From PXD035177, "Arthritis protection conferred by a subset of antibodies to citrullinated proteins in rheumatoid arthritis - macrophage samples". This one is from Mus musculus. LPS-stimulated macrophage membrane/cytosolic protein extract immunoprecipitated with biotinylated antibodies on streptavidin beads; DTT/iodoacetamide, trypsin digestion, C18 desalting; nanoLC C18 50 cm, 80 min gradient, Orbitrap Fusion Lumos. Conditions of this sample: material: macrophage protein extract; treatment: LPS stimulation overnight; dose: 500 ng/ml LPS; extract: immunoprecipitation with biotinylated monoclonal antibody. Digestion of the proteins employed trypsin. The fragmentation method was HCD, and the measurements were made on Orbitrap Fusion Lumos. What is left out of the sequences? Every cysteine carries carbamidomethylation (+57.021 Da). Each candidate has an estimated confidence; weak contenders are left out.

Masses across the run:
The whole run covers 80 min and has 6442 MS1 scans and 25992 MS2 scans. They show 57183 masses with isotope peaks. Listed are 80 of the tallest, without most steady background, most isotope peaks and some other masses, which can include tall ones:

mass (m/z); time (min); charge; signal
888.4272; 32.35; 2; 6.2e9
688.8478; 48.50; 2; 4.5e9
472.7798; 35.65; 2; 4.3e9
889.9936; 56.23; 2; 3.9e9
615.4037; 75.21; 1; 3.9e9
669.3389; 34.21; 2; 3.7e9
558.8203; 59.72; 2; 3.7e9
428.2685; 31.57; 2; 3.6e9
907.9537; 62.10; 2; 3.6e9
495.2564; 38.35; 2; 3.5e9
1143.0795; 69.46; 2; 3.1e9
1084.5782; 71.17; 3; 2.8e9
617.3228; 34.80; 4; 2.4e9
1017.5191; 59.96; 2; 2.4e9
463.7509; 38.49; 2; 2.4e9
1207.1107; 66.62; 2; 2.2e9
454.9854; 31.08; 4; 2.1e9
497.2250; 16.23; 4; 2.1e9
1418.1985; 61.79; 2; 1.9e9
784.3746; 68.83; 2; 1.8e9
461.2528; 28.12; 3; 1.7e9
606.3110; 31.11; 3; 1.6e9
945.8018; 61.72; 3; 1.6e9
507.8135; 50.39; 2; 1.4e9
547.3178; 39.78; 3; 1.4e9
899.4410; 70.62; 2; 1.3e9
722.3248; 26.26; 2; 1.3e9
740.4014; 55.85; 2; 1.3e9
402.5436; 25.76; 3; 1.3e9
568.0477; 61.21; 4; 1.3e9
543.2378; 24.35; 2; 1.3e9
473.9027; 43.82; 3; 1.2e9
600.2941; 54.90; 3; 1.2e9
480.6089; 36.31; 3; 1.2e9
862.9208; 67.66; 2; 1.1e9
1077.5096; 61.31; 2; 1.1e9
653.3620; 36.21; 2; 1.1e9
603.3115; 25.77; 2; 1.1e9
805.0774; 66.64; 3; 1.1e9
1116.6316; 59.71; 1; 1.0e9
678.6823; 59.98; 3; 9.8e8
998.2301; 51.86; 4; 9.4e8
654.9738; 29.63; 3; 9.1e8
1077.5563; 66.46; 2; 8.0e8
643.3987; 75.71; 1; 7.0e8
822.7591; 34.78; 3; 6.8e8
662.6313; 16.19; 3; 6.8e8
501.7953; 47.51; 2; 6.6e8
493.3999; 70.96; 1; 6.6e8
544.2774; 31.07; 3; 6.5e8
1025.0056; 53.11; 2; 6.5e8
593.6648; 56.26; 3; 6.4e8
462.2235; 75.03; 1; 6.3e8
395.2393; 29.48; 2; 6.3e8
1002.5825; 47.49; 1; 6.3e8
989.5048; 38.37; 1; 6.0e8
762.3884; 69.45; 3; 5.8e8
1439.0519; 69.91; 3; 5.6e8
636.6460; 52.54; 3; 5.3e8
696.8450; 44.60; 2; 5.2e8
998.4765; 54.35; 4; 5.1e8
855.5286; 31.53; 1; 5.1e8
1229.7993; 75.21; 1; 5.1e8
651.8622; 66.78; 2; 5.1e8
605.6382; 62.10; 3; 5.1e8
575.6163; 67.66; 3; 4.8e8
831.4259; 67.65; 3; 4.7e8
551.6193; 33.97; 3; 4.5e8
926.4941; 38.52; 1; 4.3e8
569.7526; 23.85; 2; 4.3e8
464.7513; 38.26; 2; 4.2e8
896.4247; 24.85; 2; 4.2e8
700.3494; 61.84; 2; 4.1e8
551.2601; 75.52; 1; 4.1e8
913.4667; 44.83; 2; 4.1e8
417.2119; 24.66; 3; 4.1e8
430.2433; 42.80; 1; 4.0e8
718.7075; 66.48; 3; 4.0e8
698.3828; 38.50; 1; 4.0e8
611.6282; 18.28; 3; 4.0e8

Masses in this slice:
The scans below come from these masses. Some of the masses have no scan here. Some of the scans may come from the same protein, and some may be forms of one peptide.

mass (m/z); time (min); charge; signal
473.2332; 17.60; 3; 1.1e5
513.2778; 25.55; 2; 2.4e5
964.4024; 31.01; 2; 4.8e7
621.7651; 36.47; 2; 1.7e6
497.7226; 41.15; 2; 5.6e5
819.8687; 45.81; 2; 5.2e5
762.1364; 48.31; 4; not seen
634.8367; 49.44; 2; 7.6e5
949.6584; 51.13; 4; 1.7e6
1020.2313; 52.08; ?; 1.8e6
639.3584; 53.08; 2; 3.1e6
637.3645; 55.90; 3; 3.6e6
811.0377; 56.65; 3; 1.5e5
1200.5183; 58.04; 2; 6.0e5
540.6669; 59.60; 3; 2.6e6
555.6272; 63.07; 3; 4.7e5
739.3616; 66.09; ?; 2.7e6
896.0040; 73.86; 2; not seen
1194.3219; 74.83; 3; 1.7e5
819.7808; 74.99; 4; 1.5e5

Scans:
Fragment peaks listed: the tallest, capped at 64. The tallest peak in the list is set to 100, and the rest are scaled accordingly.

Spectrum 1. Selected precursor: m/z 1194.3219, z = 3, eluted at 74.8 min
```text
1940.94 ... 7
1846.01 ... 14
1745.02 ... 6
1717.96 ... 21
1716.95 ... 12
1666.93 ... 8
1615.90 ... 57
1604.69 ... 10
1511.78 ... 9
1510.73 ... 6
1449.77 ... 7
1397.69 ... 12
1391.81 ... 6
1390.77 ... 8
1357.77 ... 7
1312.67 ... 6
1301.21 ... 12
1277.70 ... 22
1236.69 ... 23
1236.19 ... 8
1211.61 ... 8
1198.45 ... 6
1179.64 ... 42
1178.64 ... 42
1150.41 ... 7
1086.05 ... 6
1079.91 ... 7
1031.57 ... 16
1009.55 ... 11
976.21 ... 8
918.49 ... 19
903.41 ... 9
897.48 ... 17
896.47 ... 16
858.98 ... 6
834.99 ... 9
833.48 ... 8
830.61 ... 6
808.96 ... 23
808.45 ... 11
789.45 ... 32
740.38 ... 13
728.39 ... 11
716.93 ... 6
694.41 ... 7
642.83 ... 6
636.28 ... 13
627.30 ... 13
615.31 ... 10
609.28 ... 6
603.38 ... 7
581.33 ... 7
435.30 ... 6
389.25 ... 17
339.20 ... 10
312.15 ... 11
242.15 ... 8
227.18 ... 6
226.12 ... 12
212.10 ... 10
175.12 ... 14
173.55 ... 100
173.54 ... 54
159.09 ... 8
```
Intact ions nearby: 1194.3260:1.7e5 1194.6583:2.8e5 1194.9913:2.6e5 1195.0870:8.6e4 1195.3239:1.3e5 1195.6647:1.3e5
First choice: LSDPVDLGVISDWLLLQTPQLVFLEGETITLR
Probability: 99%
Could also be: none
From: Low affinity immunoglobulin gamma Fc region receptor II (Fcgr2, P08101)
Peak identities: 159.09 -> Imm-W, 175.12 -> y(1), 312.15 -> int(DPV), 339.20 -> int(PQL), 389.25 -> y(3), 581.33 -> int(PVDLGV), 603.38 -> y(5), 609.28 -> b(6)-H2O, 627.30 -> b(6), 740.38 -> b(7), 789.45 -> y(7), 808.45 -> y(14)++, 858.98 -> y(15)++, 896.47 -> b(9), 897.48 -> b(9) iso1, 918.49 -> y(8), 1009.55 -> b(10), 1031.57 -> y(9), 1178.64 -> y(10), 1179.64 -> y(10) iso1, 1211.61 -> b(12), 1277.70 -> y(11), 1397.69 -> b(13), 1615.90 -> y(14), 1716.95 -> y(15), 1717.96 -> y(15) iso1

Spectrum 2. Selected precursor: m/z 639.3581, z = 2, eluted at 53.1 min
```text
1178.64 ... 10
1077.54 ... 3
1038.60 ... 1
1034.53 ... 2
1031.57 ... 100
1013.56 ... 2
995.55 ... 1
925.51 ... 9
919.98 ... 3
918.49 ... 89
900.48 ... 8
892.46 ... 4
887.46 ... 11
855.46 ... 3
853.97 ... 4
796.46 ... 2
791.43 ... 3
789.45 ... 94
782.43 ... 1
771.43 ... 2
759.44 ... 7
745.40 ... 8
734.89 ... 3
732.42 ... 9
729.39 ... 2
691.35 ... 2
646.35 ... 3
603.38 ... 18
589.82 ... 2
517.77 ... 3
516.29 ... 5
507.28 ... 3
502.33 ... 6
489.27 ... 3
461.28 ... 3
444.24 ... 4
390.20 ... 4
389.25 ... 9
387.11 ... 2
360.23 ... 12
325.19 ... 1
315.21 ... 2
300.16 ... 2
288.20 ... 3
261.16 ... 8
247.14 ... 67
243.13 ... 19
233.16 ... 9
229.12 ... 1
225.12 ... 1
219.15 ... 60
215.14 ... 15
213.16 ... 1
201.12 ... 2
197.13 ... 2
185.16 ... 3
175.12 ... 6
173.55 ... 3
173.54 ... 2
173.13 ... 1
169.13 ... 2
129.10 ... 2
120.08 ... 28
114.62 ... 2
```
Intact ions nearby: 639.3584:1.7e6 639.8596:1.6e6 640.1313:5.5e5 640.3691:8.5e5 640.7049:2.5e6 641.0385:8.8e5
Against scan 1, the neutral mass is about 2303.24 Da lighter. Shared peaks include scan 1's y(1), y(3), y(5), y(7), y(8), y(9) and y(10).
First choice: VFLEGETITLR
Probability: 99%
Could also be: none
From: Low affinity immunoglobulin gamma Fc region receptor II (Fcgr2, P08101) (or a close relative)
Peak identities: 120.08 -> Imm-F, 175.12 -> y(1), 197.13 -> int(TI-H2O), 215.14 -> int(TI), 219.15 -> a(2), 225.12 -> int(LE-H2O), 233.16 -> int(FL-CO), 243.13 -> int(LE), 247.14 -> b(2), 261.16 -> int(FL), 288.20 -> y(2), 300.16 -> int(LEG), 360.23 -> b(3), 389.25 -> y(3), 390.20 -> int(FLE), 461.28 -> a(4), 489.27 -> b(4), 502.33 -> y(4), 507.28 -> y(9)-H2O++, 516.29 -> y(9)++, 589.82 -> y(10)++, 603.38 -> y(5), 732.42 -> y(6), 771.43 -> y(7)-H2O, 789.45 -> y(7), 900.48 -> y(8)-H2O, 918.49 -> y(8), 1013.56 -> y(9)-H2O, 1031.57 -> y(9), 1178.64 -> y(10)

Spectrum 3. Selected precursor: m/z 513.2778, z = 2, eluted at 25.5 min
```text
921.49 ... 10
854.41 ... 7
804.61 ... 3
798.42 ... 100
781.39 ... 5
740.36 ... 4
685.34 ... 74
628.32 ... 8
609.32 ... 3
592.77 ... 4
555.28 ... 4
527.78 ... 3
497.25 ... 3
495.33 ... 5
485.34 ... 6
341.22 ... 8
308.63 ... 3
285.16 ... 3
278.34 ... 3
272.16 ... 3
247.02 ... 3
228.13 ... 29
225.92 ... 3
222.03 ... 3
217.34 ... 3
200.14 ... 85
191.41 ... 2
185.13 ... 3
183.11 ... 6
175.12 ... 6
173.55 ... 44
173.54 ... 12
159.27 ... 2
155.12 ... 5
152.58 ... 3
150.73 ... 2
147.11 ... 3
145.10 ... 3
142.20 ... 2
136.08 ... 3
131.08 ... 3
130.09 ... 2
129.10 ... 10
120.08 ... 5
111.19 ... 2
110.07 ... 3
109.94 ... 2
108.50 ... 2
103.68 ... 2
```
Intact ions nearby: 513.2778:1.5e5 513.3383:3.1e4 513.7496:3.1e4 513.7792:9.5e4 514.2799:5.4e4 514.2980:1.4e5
First choice: NILGNPNQR
Probability: 90%
Could also be: none
From: Sterile alpha motif domain-containing protein 9-like (Samd9l, Q69Z37)
Peak identities: 175.12 -> y(1), 200.14 -> a(2), 228.13 -> b(2), 285.16 -> int(LGN), 341.22 -> b(3), 497.25 -> y(4)-NH3, 628.32 -> y(5), 685.34 -> y(6), 781.39 -> y(7)-NH3, 798.42 -> y(7)

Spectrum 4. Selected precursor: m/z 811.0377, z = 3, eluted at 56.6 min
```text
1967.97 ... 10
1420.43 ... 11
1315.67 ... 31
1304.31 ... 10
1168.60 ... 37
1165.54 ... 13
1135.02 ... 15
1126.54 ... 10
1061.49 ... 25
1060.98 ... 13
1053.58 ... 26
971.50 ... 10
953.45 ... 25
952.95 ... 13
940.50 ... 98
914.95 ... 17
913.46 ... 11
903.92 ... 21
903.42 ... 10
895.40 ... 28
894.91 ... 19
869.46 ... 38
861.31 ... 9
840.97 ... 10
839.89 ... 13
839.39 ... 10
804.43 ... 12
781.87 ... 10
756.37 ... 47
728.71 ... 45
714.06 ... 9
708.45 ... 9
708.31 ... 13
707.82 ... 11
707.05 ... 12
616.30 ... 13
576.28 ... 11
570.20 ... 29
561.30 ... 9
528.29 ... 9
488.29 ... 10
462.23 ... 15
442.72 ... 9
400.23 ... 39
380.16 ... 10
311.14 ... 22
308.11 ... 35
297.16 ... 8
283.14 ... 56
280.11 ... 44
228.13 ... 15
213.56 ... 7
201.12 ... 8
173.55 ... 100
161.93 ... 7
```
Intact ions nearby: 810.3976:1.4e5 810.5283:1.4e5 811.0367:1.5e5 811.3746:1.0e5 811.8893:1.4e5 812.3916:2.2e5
First choice: YFSEVQDSNSFWHSGVVWEK
Probability: 90%
Could also be: none
From: Sterile alpha motif domain-containing protein 9-like (Samd9l, Q69Z37)
Peak identities: 283.14 -> a(2), 311.14 -> b(2), 380.16 -> b(3)-H2O, 462.23 -> y(3), 561.30 -> y(4), 781.87 -> y(13)++, 804.43 -> y(7), 839.39 -> y(14)++, 839.89 -> y(14)++ iso1, 894.91 -> y(15)-NH3++, 895.40 -> y(15)-NH3++ iso1, 903.42 -> y(15)++, 903.92 -> y(15)++ iso1, 952.95 -> y(16)++, 953.45 -> y(16)++ iso1, 1060.98 -> y(18)++, 1061.49 -> y(18)++ iso1

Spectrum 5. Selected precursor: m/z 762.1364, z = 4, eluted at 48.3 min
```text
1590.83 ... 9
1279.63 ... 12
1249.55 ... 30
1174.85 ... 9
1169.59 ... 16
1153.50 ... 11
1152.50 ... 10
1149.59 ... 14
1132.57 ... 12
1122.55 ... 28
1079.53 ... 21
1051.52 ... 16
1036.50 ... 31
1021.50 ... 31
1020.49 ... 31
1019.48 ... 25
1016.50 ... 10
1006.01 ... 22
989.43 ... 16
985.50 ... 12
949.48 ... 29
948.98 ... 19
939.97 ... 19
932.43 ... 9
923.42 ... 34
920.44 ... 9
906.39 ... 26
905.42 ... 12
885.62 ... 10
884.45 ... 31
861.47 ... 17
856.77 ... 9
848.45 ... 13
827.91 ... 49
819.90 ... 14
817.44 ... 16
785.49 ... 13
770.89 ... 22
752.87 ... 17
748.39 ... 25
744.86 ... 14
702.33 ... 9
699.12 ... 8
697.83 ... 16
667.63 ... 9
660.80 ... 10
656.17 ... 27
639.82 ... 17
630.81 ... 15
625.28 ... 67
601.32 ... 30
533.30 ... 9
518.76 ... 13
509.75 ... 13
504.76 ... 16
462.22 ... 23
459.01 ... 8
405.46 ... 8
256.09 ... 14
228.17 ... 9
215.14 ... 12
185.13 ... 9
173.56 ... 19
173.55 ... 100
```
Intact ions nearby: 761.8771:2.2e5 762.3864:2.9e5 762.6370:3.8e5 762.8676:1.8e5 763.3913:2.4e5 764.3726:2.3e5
First choice: QGSLHVGDEILEINGTNVTNHSVDQLQK
Probability: 90%
Could also be: none
From: 55 kDa erythrocyte membrane protein (Mpp1, P70290)
Peak identities: 256.09 -> b(3)-NH3, 462.22 -> b(9)++, 509.75 -> b(10)-H2O++, 518.76 -> b(10)++, 630.81 -> b(12)-H2O++, 639.82 -> b(12)++, 770.89 -> y(14)++, 817.44 -> y(7), 827.91 -> y(15)++, 884.45 -> y(16)++, 906.39 -> b(9)-NH3, 923.42 -> b(9), 939.97 -> y(17)-H2O++, 948.98 -> y(17)++, 949.48 -> y(17)++ iso1, 1019.48 -> b(10)-NH3, 1020.49 -> b(10)-NH3 iso1, 1036.50 -> b(10), 1051.52 -> y(9)-NH3, 1132.57 -> b(11)-NH3, 1149.59 -> b(11), 1169.59 -> y(10)

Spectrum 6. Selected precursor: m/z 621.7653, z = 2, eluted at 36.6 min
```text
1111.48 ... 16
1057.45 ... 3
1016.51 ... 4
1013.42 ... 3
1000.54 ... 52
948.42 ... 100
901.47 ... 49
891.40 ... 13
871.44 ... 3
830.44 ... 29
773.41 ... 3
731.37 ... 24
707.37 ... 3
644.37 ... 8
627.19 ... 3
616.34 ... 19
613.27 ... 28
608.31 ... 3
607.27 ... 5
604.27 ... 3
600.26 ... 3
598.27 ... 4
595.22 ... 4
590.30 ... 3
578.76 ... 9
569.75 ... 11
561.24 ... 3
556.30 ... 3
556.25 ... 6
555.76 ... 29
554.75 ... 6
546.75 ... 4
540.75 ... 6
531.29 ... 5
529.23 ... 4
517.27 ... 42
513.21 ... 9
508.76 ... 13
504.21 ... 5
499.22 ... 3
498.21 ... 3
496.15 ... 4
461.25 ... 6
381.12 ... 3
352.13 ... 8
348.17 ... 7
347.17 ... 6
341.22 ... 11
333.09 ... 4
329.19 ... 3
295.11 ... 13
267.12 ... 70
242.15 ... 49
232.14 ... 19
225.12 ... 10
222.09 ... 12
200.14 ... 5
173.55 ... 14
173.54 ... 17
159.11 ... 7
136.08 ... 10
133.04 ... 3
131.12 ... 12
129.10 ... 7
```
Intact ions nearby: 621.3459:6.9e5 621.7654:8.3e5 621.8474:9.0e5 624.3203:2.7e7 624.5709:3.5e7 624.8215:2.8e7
First choice: MYGCDVGLDGR
Probability: 99%
Could also be: none
From: a variant or close relative of H-2 class I histocompatibility antigen, L-D alpha chain (H2-L, P01897)
Peak identities: 133.04 -> Imm-C(cam), 136.08 -> Imm-Y, 232.14 -> y(2), 267.12 -> a(2), 295.11 -> b(2), 333.09 -> int(GCD), 347.17 -> y(3), 352.13 -> b(3), 381.12 -> int(YGC), 496.15 -> int(YGCD), 517.27 -> y(5), 556.25 -> y(10)++, 616.34 -> y(6), 627.19 -> b(5), 731.37 -> y(7), 891.40 -> y(8), 948.42 -> y(9), 1111.48 -> y(10)
Looks chimeric with: LQVAGEITTGPR (2+), giving 242.15 -> b(2), 329.19 -> y(3), 341.22 -> b(3), 531.29 -> y(5), 644.37 -> y(6), 773.41 -> y(7), 830.44 -> y(8), 901.47 -> y(9), 1000.54 -> y(10)

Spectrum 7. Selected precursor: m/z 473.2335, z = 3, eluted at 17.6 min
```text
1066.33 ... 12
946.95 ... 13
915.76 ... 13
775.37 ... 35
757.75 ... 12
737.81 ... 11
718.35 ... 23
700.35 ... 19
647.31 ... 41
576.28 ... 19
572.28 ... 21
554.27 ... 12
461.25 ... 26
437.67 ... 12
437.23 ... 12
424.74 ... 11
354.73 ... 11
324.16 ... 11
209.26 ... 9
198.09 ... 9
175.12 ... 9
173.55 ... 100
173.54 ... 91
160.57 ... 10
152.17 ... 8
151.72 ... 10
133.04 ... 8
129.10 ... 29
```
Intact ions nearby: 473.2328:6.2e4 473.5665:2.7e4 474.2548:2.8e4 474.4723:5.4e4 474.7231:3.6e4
First choice: KWEQAGAAEHYK
Probability: 90%
Could also be: none
From: a variant or close relative of H-2 class I histocompatibility antigen, L-D alpha chain (H2-L, P01897)
Peak identities: 129.10 -> y(1)-H2O, 324.16 -> y(5)++, 554.27 -> b(4)-H2O, 572.28 -> b(4), 576.28 -> y(4), 647.31 -> y(5), 700.35 -> b(6), 718.35 -> y(6), 775.37 -> y(7)

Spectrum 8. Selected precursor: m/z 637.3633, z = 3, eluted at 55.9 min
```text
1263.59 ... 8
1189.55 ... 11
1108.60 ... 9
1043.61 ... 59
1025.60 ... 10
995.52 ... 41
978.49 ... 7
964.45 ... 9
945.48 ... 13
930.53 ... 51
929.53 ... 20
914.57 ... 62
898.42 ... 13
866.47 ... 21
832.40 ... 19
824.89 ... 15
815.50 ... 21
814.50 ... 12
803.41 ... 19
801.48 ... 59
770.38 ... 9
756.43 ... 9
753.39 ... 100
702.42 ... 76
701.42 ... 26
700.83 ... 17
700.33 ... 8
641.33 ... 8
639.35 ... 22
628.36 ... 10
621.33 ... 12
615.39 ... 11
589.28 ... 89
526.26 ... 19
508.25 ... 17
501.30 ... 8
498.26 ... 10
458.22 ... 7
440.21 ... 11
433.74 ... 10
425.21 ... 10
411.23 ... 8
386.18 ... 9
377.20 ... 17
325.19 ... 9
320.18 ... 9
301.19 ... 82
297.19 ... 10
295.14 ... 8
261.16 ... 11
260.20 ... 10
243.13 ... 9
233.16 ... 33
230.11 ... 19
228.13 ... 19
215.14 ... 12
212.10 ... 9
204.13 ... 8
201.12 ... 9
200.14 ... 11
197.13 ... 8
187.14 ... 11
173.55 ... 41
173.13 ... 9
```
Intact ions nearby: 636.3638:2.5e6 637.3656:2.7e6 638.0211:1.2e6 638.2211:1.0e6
First choice: HSISTLNIELVNNTILK isolated at M+1
Probability: 99%
Could also be: none
From: Sterile alpha motif domain-containing protein 9-like (Samd9l, Q69Z37)
Peak identities: 173.13 -> int(SI-CO), 187.14 -> y(3)++, 197.13 -> int(TL-H2O), 200.14 -> int(LN-CO), 201.12 -> int(SI), 215.14 -> int(TL), 228.13 -> int(LN), 243.13 -> int(IE), 260.20 -> y(2), 320.18 -> b(6)++, 377.20 -> b(7)++, 425.21 -> b(4), 433.74 -> b(8)++, 498.26 -> b(9)++, 508.25 -> b(5)-H2O, 526.26 -> b(5), 621.33 -> b(6)-H2O, 639.35 -> b(6), 702.42 -> y(6), 753.39 -> b(7), 801.48 -> y(7), 866.47 -> b(8), 914.57 -> y(8), 978.49 -> b(9)-NH3, 995.52 -> b(9), 1025.60 -> y(9)-H2O, 1043.61 -> y(9), 1108.60 -> b(10)

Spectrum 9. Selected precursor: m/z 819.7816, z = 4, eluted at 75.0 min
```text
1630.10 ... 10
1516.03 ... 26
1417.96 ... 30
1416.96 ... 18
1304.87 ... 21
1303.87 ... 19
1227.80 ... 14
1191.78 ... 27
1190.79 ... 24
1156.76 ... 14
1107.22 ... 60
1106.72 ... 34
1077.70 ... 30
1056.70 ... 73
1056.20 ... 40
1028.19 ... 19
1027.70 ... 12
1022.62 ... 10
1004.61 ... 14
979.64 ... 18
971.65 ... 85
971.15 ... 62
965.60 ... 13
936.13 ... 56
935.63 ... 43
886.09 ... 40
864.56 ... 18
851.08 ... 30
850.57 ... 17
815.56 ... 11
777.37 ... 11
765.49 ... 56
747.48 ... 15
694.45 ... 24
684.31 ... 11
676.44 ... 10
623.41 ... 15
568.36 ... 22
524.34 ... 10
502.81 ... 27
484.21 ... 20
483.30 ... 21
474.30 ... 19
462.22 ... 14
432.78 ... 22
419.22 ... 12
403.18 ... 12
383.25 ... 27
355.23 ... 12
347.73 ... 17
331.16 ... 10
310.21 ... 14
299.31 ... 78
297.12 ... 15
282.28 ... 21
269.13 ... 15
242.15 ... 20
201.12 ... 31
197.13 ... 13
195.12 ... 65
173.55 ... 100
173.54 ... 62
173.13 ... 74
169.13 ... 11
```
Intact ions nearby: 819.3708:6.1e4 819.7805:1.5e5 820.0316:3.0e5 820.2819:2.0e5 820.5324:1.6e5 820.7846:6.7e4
First choice: SLPVLTIVAAVTGIAVAAIVIILVSLVYLKKK
Probability: 90%
Could also be: none
From: Low affinity immunoglobulin gamma Fc region receptor II (Fcgr2, P08101)
Peak identities: 173.13 -> a(2), 201.12 -> b(2), 242.15 -> int(VAA), 310.21 -> int(LPV), 355.23 -> int(IVAA), 524.34 -> int(PVLTI), 623.41 -> int(PVLTIV), 850.57 -> y(15)++, 851.08 -> y(15)++ iso1, 886.09 -> y(16)++, 935.63 -> y(17)++, 936.13 -> y(17)++ iso1, 965.60 -> b(10), 971.15 -> y(18)++, 971.65 -> y(18)++ iso1, 1056.20 -> y(20)++, 1056.70 -> y(20)++ iso1, 1077.70 -> y(9), 1106.72 -> y(21)++, 1107.22 -> y(21)++ iso1, 1190.79 -> y(10), 1191.78 -> y(23)++, 1303.87 -> y(11), 1304.87 -> y(11) iso1, 1416.96 -> y(12), 1417.96 -> y(12) iso1, 1516.03 -> y(13)

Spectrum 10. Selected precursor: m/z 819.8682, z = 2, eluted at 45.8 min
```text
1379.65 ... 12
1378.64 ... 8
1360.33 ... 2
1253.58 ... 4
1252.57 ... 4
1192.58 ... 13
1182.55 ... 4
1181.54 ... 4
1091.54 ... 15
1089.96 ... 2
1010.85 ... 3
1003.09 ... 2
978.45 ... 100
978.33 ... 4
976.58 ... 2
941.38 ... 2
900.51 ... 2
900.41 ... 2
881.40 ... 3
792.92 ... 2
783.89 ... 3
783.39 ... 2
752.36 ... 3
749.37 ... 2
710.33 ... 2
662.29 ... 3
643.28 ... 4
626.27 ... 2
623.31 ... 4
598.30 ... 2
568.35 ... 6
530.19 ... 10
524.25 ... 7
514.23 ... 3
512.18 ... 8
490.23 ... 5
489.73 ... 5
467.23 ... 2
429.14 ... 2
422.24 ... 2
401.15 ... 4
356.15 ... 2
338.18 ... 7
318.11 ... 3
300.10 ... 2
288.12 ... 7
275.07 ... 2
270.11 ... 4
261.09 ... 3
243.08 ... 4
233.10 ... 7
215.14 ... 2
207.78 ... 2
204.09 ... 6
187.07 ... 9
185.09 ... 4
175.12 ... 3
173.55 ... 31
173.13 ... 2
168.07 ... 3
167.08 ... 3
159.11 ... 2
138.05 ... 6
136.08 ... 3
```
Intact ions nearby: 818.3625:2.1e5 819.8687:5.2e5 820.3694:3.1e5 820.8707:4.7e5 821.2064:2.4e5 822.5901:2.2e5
First choice: EMGETLPEEVGEYR
Probability: 99%
Could also be: none
From: Low affinity immunoglobulin gamma Fc region receptor II (Fcgr2, P08101)
Peak identities: 136.08 -> Imm-Y, 175.12 -> y(1), 187.07 -> int(GE), 215.14 -> int(TL), 233.10 -> a(2), 243.08 -> b(2)-H2O, 261.09 -> b(2), 270.11 -> int(GET-H2O), 288.12 -> int(GET), 300.10 -> b(3)-H2O, 318.11 -> b(3), 338.18 -> y(2), 356.15 -> int(PEE), 429.14 -> b(4)-H2O, 467.23 -> y(3), 489.73 -> y(8)++, 490.23 -> y(8)++ iso1, 524.25 -> y(4), 530.19 -> b(5)-H2O, 623.31 -> y(5), 643.28 -> b(6)-H2O, 752.36 -> y(6), 881.40 -> y(7), 978.45 -> y(8), 1091.54 -> y(9), 1192.58 -> y(10), 1378.64 -> y(12), 1379.65 -> y(12) iso1

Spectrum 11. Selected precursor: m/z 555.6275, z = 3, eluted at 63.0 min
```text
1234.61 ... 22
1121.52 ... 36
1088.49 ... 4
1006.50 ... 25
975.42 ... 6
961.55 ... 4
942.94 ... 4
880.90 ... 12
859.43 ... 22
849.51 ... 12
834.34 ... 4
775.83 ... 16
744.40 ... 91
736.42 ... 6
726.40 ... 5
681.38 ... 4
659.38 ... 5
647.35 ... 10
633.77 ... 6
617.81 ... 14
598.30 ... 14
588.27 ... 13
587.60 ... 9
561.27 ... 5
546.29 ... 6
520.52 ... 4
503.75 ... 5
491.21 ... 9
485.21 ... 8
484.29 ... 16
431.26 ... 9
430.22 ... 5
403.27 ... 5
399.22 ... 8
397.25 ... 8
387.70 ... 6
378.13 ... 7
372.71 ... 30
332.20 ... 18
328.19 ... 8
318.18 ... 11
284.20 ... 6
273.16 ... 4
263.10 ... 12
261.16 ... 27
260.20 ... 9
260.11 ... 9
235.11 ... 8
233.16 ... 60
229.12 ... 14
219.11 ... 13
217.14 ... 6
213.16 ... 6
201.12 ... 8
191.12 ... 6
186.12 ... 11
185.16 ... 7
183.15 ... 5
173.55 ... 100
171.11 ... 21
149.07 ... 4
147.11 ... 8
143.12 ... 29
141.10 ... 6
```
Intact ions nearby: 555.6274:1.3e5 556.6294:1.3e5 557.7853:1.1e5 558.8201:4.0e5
First choice: LFAVLDFDPYSHIK
Probability: 99%
Could also be: none
From: Sterile alpha motif domain-containing protein 9-like (Samd9l, Q69Z37)
Peak identities: 143.12 -> int(AV-CO), 147.11 -> y(1), 171.11 -> int(AV), 185.16 -> int(VL-CO), 191.12 -> int(FA-CO), 201.12 -> int(LD-CO), 213.16 -> int(VL), 219.11 -> int(FA), 229.12 -> int(LD), 233.16 -> a(2), 235.11 -> int(DF-CO), 260.20 -> y(2), 261.16 -> b(2), 263.10 -> int(DF), 284.20 -> int(AVL), 318.18 -> int(FAV), 328.19 -> int(VLD), 332.20 -> b(3), 372.71 -> y(6)++, 378.13 -> int(DFD), 397.25 -> y(3), 399.22 -> int(AVLD), 403.27 -> a(4), 430.22 -> y(7)++, 431.26 -> b(4), 484.29 -> y(4), 485.21 -> int(PYSH), 491.21 -> int(LDFD), 503.75 -> y(8)++, 561.27 -> y(9)++, 598.30 -> int(PYSHI), 617.81 -> y(10)++, 647.35 -> y(5), 659.38 -> b(6), 726.40 -> y(6)-H2O, 744.40 -> y(6), 859.43 -> y(7), 1006.50 -> y(8), 1121.52 -> y(9), 1234.61 -> y(10)

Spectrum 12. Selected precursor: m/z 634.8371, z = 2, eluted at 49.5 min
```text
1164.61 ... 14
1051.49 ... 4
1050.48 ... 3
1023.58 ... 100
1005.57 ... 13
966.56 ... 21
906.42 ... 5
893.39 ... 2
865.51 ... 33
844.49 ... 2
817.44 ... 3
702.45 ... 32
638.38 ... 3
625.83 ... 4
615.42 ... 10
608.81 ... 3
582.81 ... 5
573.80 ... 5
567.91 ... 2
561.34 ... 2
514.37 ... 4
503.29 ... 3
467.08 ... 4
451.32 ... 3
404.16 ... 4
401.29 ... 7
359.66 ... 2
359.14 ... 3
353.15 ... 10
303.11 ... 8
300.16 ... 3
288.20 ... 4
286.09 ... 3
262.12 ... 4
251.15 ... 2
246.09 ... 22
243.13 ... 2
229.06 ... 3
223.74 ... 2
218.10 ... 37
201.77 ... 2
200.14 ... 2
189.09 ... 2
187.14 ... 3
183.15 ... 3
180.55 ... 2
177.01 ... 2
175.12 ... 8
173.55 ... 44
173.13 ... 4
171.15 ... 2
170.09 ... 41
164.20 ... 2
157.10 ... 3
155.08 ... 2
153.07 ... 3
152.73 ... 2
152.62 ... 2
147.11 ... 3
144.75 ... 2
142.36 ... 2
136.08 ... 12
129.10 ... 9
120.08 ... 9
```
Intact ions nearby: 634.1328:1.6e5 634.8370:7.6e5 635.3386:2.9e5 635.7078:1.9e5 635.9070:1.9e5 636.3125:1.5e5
First choice: NMGTYSTLLIR
Probability: 99%
Could also be: none
From: Sterile alpha motif domain-containing protein 9-like (Samd9l, Q69Z37)
Peak identities: 136.08 -> Imm-Y, 175.12 -> y(1), 189.09 -> int(ST), 218.10 -> a(2), 229.06 -> b(2)-NH3, 246.09 -> b(2), 286.09 -> b(3)-NH3, 288.20 -> y(2), 303.11 -> b(3), 401.29 -> y(3), 404.16 -> b(4), 503.29 -> y(9)-H2O++, 514.37 -> y(4), 615.42 -> y(5), 625.83 -> p-H2O++, 702.45 -> y(6), 865.51 -> y(7), 966.56 -> y(8), 1005.57 -> y(9)-H2O, 1023.58 -> y(9)

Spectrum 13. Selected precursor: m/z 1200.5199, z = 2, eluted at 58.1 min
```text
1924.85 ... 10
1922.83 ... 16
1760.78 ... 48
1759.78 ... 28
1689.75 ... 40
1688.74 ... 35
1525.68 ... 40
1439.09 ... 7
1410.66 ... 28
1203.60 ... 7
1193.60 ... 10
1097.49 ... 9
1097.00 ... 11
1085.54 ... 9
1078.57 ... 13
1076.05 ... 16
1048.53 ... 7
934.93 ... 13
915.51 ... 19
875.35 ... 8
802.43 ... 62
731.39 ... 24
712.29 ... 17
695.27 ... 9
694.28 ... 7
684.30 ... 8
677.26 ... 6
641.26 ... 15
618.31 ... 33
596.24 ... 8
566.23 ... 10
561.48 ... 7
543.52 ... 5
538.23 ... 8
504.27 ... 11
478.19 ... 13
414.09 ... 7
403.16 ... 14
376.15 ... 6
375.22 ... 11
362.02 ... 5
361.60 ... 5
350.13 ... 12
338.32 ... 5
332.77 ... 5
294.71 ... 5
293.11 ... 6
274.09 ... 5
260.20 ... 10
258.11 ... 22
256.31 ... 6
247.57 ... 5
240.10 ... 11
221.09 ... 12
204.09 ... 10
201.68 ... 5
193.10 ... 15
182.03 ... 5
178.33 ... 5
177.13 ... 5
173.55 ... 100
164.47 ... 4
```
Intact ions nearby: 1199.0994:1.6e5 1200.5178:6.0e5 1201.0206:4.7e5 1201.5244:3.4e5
First choice: GYEQYAYDGCDYIALNEDLK
Probability: 99%
Could also be: none
From: a variant or close relative of H-2 class I histocompatibility antigen, L-D alpha chain (H2-L, P01897)
Peak identities: 193.10 -> a(2), 221.09 -> b(2), 240.10 -> int(EQ-H2O), 258.11 -> int(EQ), 260.20 -> y(2), 293.11 -> int(YE), 350.13 -> b(3), 375.22 -> y(3), 478.19 -> b(4), 504.27 -> y(4), 618.31 -> y(5), 641.26 -> b(5), 684.30 -> a(6), 694.28 -> b(6)-H2O, 695.27 -> b(6)-NH3, 712.29 -> b(6), 731.39 -> y(6), 802.43 -> y(7), 875.35 -> b(7), 915.51 -> y(8), 1078.57 -> y(9), 1193.60 -> y(10), 1410.66 -> y(12), 1525.68 -> y(13), 1688.74 -> y(14), 1689.75 -> y(14) iso1, 1759.78 -> y(15), 1760.78 -> y(15) iso1, 1922.83 -> y(16)

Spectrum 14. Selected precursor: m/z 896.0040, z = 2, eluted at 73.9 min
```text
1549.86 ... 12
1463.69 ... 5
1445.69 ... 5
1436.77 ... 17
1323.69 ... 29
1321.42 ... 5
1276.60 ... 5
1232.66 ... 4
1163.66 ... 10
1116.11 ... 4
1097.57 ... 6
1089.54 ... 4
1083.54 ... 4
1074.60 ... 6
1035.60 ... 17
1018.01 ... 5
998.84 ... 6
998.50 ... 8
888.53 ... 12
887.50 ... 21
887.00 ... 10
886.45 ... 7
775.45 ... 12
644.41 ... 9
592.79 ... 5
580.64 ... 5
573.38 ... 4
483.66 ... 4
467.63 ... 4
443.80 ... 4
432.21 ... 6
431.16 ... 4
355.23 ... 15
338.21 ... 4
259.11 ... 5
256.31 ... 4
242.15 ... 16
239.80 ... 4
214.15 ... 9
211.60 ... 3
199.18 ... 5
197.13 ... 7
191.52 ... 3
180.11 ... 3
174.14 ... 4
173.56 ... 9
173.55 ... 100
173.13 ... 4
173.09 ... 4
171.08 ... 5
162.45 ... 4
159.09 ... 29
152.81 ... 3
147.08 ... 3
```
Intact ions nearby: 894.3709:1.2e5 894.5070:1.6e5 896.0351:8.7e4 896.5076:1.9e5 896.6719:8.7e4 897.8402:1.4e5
First choice: QLLLCQFLMALSVVR
Probability: 99%
Could also be: none
From: Cap-specific mRNA (nucleoside-2'-O-)-methyltransferase 1 (Cmtr1, Q9DBC3)
Peak identities: 214.15 -> a(2), 242.15 -> b(2), 338.21 -> b(3)-NH3, 355.23 -> b(3), 573.38 -> y(5), 644.41 -> y(6), 775.45 -> y(7), 886.45 -> b(7)-NH3, 887.00 -> p-H2O++, 887.50 -> p-NH3++, 888.53 -> y(8), 1035.60 -> y(9), 1163.66 -> y(10), 1323.69 -> y(11), 1436.77 -> y(12), 1549.86 -> y(13)

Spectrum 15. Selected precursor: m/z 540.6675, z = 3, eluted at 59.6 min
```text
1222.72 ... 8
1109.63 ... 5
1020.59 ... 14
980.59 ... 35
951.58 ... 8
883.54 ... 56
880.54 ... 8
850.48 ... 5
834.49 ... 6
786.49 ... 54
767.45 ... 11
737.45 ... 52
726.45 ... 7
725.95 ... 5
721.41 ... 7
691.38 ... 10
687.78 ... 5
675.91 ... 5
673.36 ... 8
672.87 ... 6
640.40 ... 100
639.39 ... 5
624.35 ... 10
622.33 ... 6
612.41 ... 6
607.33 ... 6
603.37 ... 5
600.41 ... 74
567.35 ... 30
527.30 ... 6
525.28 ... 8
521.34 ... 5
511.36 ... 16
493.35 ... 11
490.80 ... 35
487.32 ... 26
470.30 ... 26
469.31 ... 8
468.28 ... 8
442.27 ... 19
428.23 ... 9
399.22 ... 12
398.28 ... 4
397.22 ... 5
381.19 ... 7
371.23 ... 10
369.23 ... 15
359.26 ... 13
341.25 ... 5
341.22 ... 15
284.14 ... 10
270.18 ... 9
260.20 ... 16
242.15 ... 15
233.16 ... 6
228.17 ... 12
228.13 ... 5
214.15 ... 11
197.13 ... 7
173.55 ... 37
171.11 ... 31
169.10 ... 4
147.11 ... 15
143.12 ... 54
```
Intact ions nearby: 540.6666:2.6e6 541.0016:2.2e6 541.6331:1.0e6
First choice: AVVKLEPPWIQVLK
Probability: 99%
Could also be: none
From: Low affinity immunoglobulin gamma Fc region receptor II (Fcgr2, P08101)
Peak identities: 143.12 -> a(2), 147.11 -> y(1), 171.11 -> b(2), 228.13 -> int(QV), 228.17 -> int(VK), 260.20 -> y(2), 270.18 -> b(3), 284.14 -> int(PW), 341.22 -> int(IQV), 341.25 -> y(3)-H2O, 359.26 -> y(3), 369.23 -> b(7)++, 371.23 -> int(KLE), 381.19 -> int(PPW), 397.22 -> int(PWI), 398.28 -> b(4), 428.23 -> int(WIQ), 442.27 -> y(7)++, 468.28 -> int(KLEP), 469.31 -> y(4)-H2O, 470.30 -> y(4)-NH3, 487.32 -> y(4), 490.80 -> y(8)++, 493.35 -> b(5)-H2O, 511.36 -> b(5), 525.28 -> int(PWIQ), 527.30 -> int(WIQV), 600.41 -> y(5), 612.41 -> a(6), 622.33 -> int(PPWIQ), 624.35 -> int(PWIQV), 640.40 -> b(6), 675.91 -> y(11)++, 721.41 -> int(PPWIQV), 737.45 -> b(7), 786.49 -> y(6), 883.54 -> y(7), 980.59 -> y(8), 1020.59 -> b(9), 1109.63 -> y(9), 1222.72 -> y(10)
Looks chimeric with: QLPAMMALQTLHLR (3+), giving 242.15 -> b(2), 639.39 -> y(5), 767.45 -> y(6), 880.54 -> y(7), 951.58 -> y(8)

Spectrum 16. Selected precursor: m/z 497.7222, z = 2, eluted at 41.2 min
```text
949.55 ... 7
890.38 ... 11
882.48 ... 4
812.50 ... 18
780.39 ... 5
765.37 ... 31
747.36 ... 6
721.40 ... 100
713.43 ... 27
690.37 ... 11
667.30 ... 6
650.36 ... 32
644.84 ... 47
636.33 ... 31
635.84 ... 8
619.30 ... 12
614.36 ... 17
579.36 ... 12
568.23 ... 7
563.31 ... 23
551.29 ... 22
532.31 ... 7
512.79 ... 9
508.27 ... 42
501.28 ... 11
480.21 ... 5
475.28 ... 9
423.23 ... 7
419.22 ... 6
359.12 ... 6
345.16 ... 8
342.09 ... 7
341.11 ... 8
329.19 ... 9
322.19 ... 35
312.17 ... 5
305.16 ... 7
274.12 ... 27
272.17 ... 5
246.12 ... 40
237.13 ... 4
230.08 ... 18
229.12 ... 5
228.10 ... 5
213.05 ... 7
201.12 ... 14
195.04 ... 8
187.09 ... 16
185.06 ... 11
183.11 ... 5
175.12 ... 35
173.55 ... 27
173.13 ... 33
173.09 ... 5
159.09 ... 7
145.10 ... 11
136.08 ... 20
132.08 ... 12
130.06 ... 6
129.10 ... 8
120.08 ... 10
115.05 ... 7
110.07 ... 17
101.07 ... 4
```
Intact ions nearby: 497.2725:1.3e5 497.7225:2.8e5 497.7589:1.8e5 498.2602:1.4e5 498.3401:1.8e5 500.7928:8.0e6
First choice: DNEQWFR
Probability: 99%
Could also be: none
From: a variant or close relative of H-2 class I histocompatibility antigen, L-D alpha chain (H2-L, P01897)
Peak identities: 101.07 -> Imm-Q, 120.08 -> Imm-F, 159.09 -> Imm-W, 175.12 -> y(1), 213.05 -> b(2)-NH3, 230.08 -> b(2), 305.16 -> y(2)-NH3, 322.19 -> y(2), 341.11 -> b(3)-H2O, 342.09 -> b(3)-NH3, 359.12 -> b(3), 508.27 -> y(3), 619.30 -> y(4)-NH3, 636.33 -> y(4), 747.36 -> y(5)-H2O, 765.37 -> y(5)
Looks chimeric with: SWAVQTFR (2+), giving 274.12 -> b(2), 345.16 -> b(3), 423.23 -> y(3), 551.29 -> y(4), 650.36 -> y(5), 721.40 -> y(6)

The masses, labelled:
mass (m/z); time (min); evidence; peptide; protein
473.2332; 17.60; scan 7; KWEQAGAAEHYK; a variant or close relative of H2-L
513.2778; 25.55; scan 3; NILGNPNQR; Samd9l
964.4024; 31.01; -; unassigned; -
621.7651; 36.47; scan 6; MYGCDVGLDGR; a variant or close relative of H2-L
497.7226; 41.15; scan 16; DNEQWFR; a variant or close relative of H2-L
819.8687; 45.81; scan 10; EMGETLPEEVGEYR; Fcgr2
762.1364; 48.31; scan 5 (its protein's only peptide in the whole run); QGSLHVGDEILEINGTNVTNHSVDQLQK; Mpp1 (rests on one peptide)
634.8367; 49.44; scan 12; NMGTYSTLLIR; Samd9l
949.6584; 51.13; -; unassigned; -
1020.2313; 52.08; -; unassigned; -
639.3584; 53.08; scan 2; VFLEGETITLR; Fcgr2 (or a close relative)
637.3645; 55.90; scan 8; HSISTLNIELVNNTILK isolated at M+1; Samd9l
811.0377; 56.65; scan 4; YFSEVQDSNSFWHSGVVWEK; Samd9l
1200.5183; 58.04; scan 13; GYEQYAYDGCDYIALNEDLK; a variant or close relative of H2-L
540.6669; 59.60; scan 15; AVVKLEPPWIQVLK; Fcgr2
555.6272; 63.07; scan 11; LFAVLDFDPYSHIK; Samd9l
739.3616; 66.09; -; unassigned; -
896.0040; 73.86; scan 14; QLLLCQFLMALSVVR; Cmtr1
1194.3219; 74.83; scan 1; LSDPVDLGVISDWLLLQTPQLVFLEGETITLR; Fcgr2
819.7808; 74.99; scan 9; SLPVLTIVAAVTGIAVAAIVIILVSLVYLKKK; Fcgr2

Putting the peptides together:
- Scans 1, 2, 9, 10 and 15: 5 peptides of Low affinity immunoglobulin gamma Fc region receptor II (Fcgr2, P08101). These scans cover residues 36-49, 106-137, 208-239 and 252-265 of its 330 residues. 1 of the peptides could also come from a close relative.
- Scans 3, 4, 8, 11 and 12: 5 peptides of Sterile alpha motif domain-containing protein 9-like (Samd9l, Q69Z37). These scans cover residues 347-355, 435-448, 598-614, 954-964 and 1473-1492 of its 1561 residues.
- Scans 6, 7, 13 and 16: 4 peptides of H-2 class I histocompatibility antigen, L-D alpha chain (H2-L, P01897) or of its close relatives.